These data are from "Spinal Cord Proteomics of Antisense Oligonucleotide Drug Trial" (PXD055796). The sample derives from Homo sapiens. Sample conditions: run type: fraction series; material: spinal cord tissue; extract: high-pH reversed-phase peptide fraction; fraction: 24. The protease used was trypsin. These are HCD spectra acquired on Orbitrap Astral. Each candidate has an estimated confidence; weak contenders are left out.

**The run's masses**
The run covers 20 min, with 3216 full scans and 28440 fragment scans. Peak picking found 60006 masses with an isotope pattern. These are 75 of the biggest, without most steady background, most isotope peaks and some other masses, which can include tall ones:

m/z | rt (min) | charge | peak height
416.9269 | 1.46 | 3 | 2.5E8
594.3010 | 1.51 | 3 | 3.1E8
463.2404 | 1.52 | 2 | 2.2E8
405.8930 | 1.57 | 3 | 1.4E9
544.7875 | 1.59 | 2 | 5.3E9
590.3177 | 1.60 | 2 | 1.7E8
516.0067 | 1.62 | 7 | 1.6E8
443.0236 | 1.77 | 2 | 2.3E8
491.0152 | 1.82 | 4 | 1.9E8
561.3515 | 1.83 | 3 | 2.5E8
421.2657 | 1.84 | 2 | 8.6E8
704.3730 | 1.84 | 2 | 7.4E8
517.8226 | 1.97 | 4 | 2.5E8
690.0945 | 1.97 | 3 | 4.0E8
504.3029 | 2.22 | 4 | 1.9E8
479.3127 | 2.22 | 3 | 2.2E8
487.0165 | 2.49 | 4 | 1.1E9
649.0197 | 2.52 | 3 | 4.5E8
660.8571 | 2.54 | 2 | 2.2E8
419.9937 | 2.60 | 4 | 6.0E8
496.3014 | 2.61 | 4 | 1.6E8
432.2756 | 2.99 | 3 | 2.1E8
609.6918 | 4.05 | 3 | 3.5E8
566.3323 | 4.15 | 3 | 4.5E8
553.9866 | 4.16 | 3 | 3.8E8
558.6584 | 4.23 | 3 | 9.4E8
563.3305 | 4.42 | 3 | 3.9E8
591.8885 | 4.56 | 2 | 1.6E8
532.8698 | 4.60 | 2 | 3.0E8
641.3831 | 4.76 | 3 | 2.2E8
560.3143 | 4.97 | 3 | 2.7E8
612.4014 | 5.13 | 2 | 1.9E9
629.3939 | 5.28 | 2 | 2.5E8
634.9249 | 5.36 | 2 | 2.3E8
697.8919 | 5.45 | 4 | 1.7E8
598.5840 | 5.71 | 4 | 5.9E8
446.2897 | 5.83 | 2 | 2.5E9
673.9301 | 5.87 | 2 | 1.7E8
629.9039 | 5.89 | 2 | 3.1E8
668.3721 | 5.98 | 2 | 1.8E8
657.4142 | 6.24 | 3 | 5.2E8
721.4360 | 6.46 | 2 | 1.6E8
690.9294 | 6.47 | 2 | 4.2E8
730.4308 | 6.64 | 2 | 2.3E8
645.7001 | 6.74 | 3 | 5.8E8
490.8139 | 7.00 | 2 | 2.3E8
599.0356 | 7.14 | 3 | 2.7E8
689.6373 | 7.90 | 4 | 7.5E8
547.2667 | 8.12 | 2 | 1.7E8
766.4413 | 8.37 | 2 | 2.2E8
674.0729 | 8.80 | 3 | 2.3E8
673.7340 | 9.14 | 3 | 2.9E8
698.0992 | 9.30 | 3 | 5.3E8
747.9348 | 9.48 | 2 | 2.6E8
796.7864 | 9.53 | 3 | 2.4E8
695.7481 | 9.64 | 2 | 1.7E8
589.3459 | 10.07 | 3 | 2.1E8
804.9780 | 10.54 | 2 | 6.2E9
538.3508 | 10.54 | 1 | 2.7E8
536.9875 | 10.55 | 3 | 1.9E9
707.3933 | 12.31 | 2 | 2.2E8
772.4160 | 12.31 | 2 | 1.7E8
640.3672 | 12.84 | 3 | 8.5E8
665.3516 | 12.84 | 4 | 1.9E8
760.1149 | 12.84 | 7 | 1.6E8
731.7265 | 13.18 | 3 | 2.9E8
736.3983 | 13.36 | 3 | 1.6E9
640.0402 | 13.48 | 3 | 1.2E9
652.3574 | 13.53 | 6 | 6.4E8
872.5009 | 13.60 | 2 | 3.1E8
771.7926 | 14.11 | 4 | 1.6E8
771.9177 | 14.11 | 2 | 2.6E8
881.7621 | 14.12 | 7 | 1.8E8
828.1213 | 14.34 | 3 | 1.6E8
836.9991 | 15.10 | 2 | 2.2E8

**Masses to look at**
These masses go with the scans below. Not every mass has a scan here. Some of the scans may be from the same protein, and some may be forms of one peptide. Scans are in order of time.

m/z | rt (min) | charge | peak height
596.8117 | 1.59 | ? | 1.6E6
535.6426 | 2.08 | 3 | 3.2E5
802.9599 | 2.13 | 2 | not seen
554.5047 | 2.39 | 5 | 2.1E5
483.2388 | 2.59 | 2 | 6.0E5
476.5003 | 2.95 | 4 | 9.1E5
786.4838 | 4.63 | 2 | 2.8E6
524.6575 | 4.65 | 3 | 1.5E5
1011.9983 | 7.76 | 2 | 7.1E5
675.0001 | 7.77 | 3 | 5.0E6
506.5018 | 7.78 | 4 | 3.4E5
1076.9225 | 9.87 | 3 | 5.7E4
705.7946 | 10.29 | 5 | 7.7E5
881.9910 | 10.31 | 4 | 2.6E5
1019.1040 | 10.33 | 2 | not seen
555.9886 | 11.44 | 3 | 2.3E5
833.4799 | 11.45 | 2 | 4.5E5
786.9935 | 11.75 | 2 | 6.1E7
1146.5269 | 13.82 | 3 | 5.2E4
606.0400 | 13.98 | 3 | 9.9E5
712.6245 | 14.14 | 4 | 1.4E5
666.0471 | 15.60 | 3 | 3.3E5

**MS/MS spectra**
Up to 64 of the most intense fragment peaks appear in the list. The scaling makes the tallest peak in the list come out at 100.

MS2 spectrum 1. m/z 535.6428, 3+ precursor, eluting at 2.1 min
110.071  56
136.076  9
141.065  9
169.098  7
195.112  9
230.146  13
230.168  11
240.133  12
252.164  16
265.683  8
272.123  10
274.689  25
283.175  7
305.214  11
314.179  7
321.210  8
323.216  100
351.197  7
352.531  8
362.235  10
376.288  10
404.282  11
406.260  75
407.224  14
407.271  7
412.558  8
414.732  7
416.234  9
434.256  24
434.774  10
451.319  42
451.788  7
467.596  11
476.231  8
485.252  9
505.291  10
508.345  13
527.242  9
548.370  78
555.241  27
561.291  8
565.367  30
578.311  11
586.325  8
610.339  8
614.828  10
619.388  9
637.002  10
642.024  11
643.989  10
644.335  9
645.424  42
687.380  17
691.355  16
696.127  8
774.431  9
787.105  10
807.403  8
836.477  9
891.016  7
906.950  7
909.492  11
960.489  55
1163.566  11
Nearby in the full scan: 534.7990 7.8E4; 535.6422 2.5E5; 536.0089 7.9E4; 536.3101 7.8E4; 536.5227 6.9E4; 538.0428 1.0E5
Assignment: [TMTpro]-TPPSSGEPPK[TMTpro] (very strong)
Marked peaks:
272.123 → internal PSS
274.689 → y2^2
305.214 → tag ion
323.216 → y3^2
406.260 → b1
451.319 → y1
548.370 → y2
555.241 → internal PPSSGE
645.424 → y3
774.431 → b5
960.489 → b7

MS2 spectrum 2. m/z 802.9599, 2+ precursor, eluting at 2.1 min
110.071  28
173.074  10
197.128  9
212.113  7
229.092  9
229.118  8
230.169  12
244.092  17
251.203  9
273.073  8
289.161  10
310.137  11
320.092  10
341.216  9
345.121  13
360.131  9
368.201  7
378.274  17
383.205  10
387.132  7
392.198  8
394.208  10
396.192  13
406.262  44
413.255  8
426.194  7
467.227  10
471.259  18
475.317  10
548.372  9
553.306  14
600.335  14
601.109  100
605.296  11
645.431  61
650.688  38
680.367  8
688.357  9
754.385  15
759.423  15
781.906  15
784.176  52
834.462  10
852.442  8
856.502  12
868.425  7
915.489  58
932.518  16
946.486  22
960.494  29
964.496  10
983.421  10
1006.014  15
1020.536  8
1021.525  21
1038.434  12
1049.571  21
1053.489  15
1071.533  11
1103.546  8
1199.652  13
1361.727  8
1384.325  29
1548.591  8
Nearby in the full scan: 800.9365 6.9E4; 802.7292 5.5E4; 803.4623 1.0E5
The same neutral mass as scan 1, in a different charge state and at about the same time. Shared peaks include that scan's b1, b7, y2 and y3.
Assignment: [TMTpro]-TPPSSGEPPK[TMTpro] (strong)
Marked peaks:
378.274 → a1
406.262 → b1
475.317 → a2
548.372 → y2
600.335 → y9^2
645.431 → y3
960.494 → b7
1199.652 → y9

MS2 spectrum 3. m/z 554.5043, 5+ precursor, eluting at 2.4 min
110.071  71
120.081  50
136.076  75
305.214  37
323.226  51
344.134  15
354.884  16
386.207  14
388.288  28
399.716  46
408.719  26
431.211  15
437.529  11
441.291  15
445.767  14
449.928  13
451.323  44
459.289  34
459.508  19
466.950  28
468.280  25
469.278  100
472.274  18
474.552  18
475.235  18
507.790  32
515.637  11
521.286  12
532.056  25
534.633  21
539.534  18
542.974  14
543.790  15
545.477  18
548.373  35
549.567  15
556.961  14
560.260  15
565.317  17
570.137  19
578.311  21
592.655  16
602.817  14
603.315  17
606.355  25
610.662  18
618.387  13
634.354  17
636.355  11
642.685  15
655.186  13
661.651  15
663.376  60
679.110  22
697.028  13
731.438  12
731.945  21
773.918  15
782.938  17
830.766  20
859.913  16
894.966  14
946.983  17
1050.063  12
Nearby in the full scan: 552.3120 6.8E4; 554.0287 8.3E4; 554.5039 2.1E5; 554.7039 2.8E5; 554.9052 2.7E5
Assignment: no confident match

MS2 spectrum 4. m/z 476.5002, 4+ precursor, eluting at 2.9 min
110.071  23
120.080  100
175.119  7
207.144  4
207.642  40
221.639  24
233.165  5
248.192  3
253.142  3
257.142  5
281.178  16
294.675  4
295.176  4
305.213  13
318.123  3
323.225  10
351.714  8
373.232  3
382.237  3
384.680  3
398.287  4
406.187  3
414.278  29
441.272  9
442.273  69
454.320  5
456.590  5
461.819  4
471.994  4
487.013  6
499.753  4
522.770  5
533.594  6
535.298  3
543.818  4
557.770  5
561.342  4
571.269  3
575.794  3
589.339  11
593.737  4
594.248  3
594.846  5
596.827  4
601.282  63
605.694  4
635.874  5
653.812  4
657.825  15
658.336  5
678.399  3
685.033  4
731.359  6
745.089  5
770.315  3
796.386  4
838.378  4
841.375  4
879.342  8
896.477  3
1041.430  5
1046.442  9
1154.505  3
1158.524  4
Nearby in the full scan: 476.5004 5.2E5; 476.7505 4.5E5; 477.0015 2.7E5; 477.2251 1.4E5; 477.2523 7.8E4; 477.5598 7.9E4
Assignment: unidentified

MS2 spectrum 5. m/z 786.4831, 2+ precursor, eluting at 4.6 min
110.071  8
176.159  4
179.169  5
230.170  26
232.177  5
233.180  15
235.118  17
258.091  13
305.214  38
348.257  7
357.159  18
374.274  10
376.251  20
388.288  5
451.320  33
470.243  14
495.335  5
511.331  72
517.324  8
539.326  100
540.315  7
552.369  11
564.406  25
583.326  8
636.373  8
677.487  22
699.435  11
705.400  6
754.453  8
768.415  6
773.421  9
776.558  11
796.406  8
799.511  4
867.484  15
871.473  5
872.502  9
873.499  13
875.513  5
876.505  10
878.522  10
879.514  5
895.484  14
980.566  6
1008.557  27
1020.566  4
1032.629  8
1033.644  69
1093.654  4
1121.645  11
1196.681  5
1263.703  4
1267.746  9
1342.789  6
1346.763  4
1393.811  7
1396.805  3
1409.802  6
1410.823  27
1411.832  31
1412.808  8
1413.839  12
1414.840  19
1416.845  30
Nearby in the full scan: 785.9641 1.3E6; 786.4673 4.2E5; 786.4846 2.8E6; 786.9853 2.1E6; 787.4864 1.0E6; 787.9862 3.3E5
Assignment: [TMTpro]-PHPC[Carbamidomethyl]VLLK[TMTpro] (very strong)
Marked peaks:
110.071 → imm. H
235.118 → internal HP
258.091 → internal PC[Carbamidomethyl]
305.214 → tag ion
357.159 → internal PC[Carbamidomethyl]V
374.274 → a1
451.320 → y1
470.243 → internal PC[Carbamidomethyl]VL
511.331 → a2
517.324 → y6^2
539.326 → b2
564.406 → y2
583.326 → internal PC[Carbamidomethyl]VLL
636.373 → b3
677.487 → y3
768.415 → a4
776.558 → y4
796.406 → b4
867.484 → a5
895.484 → b5
980.566 → a6
1008.557 → b6
1033.644 → y6
1093.654 → a7
1121.645 → b7

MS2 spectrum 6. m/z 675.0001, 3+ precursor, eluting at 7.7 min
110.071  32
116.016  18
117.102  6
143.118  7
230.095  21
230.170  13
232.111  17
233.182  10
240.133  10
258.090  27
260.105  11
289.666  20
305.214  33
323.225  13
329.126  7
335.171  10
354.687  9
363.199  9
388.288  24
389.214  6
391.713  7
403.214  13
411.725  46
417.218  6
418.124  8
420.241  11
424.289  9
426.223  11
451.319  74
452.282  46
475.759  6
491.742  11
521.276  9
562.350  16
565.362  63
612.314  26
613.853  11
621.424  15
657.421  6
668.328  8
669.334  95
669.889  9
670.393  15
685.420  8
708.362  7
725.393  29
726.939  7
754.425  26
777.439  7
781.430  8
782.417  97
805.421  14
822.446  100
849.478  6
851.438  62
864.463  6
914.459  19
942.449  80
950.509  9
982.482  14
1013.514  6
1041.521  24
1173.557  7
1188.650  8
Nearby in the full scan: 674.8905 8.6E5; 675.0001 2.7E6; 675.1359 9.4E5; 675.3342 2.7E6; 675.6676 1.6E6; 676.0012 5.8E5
Assignment: [TMTpro]-FC[Carbamidomethyl]GLC[Carbamidomethyl]VC[Carbamidomethyl]PC[Carbamidomethyl]NK[TMTpro] (very strong)
Marked peaks:
230.095 → internal C[Carbamidomethyl]P-CO
232.111 → internal C[Carbamidomethyl]V-CO
258.090 → internal C[Carbamidomethyl]P
260.105 → internal C[Carbamidomethyl]V
305.214 → tag ion
354.687 → y3-NH3^2
363.199 → y3^2
403.214 → y4-NH3^2
411.725 → y4^2
418.124 → internal C[Carbamidomethyl]PC[Carbamidomethyl]
424.289 → a1
451.319 → y1
452.282 → b1
491.742 → y5^2
565.362 → y2
612.314 → b2
669.334 → b3
708.362 → y3-NH3
725.393 → y3
754.425 → a4
782.417 → b4
805.421 → y4-NH3
822.446 → y4
914.459 → a5
942.449 → b5
982.482 → y5
1041.521 → b6

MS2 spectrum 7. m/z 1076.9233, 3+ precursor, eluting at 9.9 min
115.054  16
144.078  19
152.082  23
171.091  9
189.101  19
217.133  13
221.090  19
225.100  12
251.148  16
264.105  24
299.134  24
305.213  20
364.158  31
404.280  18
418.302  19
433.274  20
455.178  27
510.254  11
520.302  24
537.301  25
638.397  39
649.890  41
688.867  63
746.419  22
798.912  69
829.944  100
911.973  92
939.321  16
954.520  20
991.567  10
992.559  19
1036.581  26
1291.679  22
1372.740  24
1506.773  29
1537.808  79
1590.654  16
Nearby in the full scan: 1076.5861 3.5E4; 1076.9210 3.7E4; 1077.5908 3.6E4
Assignment: unidentified

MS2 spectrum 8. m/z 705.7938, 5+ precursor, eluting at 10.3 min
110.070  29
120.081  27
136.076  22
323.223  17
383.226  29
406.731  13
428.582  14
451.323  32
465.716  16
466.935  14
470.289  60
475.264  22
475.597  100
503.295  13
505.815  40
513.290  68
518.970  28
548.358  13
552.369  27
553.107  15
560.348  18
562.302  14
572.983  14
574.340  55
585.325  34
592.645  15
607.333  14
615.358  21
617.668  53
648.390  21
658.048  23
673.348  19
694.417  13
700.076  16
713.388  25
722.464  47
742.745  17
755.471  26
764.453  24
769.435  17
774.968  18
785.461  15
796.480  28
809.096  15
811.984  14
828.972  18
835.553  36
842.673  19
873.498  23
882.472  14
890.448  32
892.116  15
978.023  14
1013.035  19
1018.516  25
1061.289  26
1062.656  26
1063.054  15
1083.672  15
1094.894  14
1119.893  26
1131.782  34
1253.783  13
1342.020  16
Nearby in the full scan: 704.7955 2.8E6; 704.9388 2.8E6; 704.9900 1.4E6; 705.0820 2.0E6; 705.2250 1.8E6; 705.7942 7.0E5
Assignment: [TMTpro]-K[TMTpro]SN[Deamidated]AHYNLQNAFNLAEQHLGLTK[TMTpro] (strong)
Marked peaks:
110.070 → imm. H
120.081 → imm. F
136.076 → imm. Y
383.226 → b5^3
451.323 → y1
470.289 → b3^2
475.597 → b7^3
505.815 → b4^2
513.290 → b8^3
552.369 → y2
574.340 → b5^2
615.358 → y8^2
617.668 → b11^3
722.464 → y4
764.453 → y11^2
769.435 → b8^2
809.096 → b16^3
828.972 → y12-H2O^2
835.553 → y5
873.498 → y13^2

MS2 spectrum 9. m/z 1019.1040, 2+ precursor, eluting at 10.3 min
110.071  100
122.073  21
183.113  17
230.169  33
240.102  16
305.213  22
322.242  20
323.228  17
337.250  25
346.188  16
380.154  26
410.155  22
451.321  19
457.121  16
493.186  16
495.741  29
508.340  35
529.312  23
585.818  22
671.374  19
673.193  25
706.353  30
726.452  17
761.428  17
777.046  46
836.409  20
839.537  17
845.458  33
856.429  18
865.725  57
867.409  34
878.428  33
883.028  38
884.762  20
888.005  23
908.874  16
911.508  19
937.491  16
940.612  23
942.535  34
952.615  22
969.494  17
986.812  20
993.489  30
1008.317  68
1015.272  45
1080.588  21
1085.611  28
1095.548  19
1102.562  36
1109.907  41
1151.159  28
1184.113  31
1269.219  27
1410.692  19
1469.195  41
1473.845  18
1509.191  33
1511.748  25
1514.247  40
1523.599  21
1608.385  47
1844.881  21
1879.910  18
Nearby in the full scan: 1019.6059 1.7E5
Assignment: [TMTpro]-SHTDQLVLIFAGK[TMTpro] (very strong)
Marked peaks:
110.071 → imm. H
451.321 → y1
508.340 → y2
529.312 → b2
726.452 → y4
839.537 → y5
856.429 → b5-NH3
952.615 → y6
969.494 → b6-NH3
1085.611 → b7

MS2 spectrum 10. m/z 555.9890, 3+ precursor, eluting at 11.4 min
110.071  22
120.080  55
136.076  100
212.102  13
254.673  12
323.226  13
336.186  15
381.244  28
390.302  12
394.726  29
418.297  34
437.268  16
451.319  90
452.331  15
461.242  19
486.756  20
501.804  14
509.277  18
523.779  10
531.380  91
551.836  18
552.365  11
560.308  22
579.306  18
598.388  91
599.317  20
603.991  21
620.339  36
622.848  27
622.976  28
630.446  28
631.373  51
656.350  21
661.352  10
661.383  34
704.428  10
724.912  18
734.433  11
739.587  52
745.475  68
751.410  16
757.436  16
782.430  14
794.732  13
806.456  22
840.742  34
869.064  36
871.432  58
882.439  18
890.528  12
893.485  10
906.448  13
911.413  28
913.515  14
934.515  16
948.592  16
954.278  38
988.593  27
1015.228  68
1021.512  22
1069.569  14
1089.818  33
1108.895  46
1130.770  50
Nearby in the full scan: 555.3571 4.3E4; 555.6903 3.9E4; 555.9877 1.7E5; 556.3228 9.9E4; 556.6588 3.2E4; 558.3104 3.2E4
Assignment: [TMTpro]-LLVDYC[Carbamidomethyl]FK[TMTpro] (very strong)
Marked peaks:
120.080 → imm. F
136.076 → imm. Y
390.302 → a1
418.297 → b1
451.319 → y1
461.242 → y4^2
531.380 → b2
598.388 → y2
630.446 → b3
745.475 → b4
890.528 → b5-H2O

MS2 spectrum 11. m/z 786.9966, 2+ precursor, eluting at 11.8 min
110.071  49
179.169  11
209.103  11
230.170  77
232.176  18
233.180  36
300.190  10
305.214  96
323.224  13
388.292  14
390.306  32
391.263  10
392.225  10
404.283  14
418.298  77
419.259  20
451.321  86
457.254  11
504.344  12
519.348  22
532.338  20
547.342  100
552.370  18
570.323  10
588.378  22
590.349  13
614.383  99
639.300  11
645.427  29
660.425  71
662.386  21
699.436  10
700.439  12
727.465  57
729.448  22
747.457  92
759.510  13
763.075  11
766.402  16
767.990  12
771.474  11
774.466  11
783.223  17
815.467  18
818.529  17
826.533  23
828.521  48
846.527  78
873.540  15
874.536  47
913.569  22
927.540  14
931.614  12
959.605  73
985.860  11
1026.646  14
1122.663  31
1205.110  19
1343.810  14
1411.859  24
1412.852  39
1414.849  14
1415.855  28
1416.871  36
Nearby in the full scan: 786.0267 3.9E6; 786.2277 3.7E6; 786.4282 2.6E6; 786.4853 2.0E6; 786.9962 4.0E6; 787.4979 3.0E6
Assignment: [TMTpro]-LELSVLYK[TMTpro] (very strong)
Marked peaks:
300.190 → internal LSV
305.214 → tag ion
390.306 → a1
418.298 → b1
451.321 → y1
519.348 → a2
547.342 → b2
614.383 → y2
660.425 → b3
727.465 → y3
729.448 → b4-H2O
747.457 → b4
818.529 → a5
826.533 → y4
828.521 → b5-H2O
846.527 → b5
913.569 → y5
931.614 → a6
959.605 → b6
1026.646 → y6
1122.663 → b7

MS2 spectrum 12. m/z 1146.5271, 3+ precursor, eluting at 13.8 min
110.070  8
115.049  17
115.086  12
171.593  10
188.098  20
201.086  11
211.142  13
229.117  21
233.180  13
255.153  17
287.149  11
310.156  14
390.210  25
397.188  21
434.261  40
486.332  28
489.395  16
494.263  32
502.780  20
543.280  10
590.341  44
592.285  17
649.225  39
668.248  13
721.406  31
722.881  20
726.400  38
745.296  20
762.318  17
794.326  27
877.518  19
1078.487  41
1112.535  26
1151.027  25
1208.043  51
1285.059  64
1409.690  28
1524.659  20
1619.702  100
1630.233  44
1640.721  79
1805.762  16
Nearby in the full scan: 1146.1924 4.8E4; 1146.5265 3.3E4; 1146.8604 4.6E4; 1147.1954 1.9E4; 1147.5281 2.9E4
Assignment: [TMTpro]-ESTVFEDLSDEAERDEYELLC[Carbamidomethyl]PDNTR with an M+1 precursor (strong)
Marked peaks:
390.210 → y3
434.261 → b1
721.406 → b4
745.296 → y6-NH3
762.318 → y6
1112.535 → b7
1285.059 → y21^2
1409.690 → b10-H2O
1524.659 → y12

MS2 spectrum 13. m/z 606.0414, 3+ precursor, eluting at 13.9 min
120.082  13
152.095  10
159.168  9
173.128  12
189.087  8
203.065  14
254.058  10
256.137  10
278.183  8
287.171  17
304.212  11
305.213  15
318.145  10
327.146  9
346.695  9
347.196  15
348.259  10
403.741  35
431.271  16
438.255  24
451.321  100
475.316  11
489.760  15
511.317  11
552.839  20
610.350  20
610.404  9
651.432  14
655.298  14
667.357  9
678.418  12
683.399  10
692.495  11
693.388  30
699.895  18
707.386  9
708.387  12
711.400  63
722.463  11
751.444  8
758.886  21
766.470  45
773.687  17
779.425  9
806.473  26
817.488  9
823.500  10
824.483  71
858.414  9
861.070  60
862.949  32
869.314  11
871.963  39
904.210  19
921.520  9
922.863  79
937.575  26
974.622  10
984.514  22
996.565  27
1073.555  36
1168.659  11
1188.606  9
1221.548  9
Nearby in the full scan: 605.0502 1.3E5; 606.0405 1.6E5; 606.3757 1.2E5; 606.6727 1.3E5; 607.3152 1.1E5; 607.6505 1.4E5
Assignment: [TMTpro]-AYATLILDSIK[TMTpro] (very strong)
Marked peaks:
305.213 → tag ion
348.259 → a1
431.271 → y5-H2O^2
451.321 → y1
511.317 → a2
610.350 → b3
651.432 → y3
693.388 → b4-H2O
711.400 → b4
766.470 → y4
806.473 → b5-H2O
824.483 → b5
937.575 → b6
974.622 → y6-H2O

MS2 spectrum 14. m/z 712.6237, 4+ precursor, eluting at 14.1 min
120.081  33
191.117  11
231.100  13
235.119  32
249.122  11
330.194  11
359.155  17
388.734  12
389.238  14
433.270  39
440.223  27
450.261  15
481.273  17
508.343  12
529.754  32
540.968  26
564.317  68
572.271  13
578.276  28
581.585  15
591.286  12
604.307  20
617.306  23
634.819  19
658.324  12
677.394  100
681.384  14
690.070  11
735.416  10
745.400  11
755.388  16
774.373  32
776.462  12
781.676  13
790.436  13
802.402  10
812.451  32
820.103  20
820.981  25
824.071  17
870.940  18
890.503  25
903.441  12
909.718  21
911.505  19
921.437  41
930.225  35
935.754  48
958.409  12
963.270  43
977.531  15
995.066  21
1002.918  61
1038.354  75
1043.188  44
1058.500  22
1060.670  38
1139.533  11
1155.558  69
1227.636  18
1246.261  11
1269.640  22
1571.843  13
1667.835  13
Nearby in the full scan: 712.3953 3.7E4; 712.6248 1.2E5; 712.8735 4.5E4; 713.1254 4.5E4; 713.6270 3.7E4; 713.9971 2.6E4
Assignment: [TMTpro]-QMLVNAFTEQILPHFSTEGPQR (very strong)
Marked peaks:
120.081 → imm. F
359.155 → internal TEQ
433.270 → b1
440.223 → y4-NH3
529.754 → y9^2
564.317 → b2
578.276 → y10^2
634.819 → y11^2
677.394 → b3
755.388 → y13^2
774.373 → y7
776.462 → b4
890.503 → b5
921.437 → y8
1058.500 → y9
1155.558 → y10

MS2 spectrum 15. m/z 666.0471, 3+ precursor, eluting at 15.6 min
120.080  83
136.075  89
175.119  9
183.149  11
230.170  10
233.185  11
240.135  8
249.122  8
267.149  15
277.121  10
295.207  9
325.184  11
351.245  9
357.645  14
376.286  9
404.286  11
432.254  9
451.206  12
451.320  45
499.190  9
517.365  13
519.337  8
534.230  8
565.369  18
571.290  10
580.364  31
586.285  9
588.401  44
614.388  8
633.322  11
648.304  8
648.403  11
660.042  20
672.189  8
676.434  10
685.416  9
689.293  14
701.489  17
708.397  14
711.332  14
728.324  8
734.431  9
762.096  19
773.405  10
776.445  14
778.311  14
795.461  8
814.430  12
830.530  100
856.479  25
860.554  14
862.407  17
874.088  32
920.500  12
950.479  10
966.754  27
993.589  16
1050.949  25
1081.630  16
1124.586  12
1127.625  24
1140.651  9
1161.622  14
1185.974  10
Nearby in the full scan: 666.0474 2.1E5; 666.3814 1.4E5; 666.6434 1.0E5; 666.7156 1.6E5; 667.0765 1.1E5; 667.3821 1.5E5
Assignment: [TMTpro]-VLALEYFFEEK[TMTpro] (very strong)
Marked peaks:
120.080 → imm. F
136.075 → imm. Y
376.286 → a1
404.286 → b1
451.320 → y1
517.365 → b2
580.364 → y2
588.401 → b3
660.042 → p-H2O^3
701.489 → b4
830.530 → b5
856.479 → y4
993.589 → b6
1140.651 → b7

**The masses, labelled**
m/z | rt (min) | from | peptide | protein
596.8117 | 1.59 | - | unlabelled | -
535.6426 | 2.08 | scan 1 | [TMTpro]-TPPSSGEPPK[TMTpro] | MAPT
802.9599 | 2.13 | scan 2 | [TMTpro]-TPPSSGEPPK[TMTpro] | MAPT
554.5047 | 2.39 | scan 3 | unlabelled | -
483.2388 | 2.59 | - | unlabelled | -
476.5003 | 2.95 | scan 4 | unlabelled | -
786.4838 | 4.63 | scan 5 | [TMTpro]-PHPC[Carbamidomethyl]VLLK[TMTpro] | CPNE6
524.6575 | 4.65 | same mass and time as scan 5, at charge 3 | [TMTpro]-PHPC[Carbamidomethyl]VLLK[TMTpro] | CPNE6
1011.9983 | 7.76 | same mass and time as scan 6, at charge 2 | [TMTpro]-FC[Carbamidomethyl]GLC[Carbamidomethyl]VC[Carbamidomethyl]PC[Carbamidomethyl]NK[TMTpro] | SNAP25
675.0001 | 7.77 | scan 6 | [TMTpro]-FC[Carbamidomethyl]GLC[Carbamidomethyl]VC[Carbamidomethyl]PC[Carbamidomethyl]NK[TMTpro] | SNAP25
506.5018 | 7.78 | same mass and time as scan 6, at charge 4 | [TMTpro]-FC[Carbamidomethyl]GLC[Carbamidomethyl]VC[Carbamidomethyl]PC[Carbamidomethyl]NK[TMTpro] | SNAP25
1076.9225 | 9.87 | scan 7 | unlabelled | -
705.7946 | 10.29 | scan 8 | [TMTpro]-K[TMTpro]SN[Deamidated]AHYNLQNAFNLAEQHLGLTK[TMTpro] | SPTBN1
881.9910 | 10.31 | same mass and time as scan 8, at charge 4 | [TMTpro]-K[TMTpro]SN[Deamidated]AHYNLQNAFNLAEQHLGLTK[TMTpro] | SPTBN1
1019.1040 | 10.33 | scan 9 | [TMTpro]-SHTDQLVLIFAGK[TMTpro] | UBQLN1
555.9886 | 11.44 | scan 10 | [TMTpro]-LLVDYC[Carbamidomethyl]FK[TMTpro] | SACS
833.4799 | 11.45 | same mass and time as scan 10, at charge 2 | [TMTpro]-LLVDYC[Carbamidomethyl]FK[TMTpro] | SACS
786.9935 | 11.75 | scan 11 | [TMTpro]-LELSVLYK[TMTpro] | OTUB1
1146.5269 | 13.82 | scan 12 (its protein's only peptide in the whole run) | [TMTpro]-ESTVFEDLSDEAERDEYELLC[Carbamidomethyl]PDNTR with an M+1 precursor | LTF (rests on one peptide)
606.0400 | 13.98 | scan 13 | [TMTpro]-AYATLILDSIK[TMTpro] | SACS
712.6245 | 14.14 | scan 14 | [TMTpro]-QMLVNAFTEQILPHFSTEGPQR | TP53I3
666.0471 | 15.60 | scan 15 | [TMTpro]-VLALEYFFEEK[TMTpro] | CPNE6

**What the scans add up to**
- Scans 5 and 15: 2 peptides of Copine-6 (CPNE6, O95741). These scans cover residues 40-47 and 74-84 of its 557 residues.
- Scans 10 and 13: 2 peptides of Sacsin (SACS, Q9NZJ4). These scans cover residues 504-514 and 3134-3141 of its 4579 residues.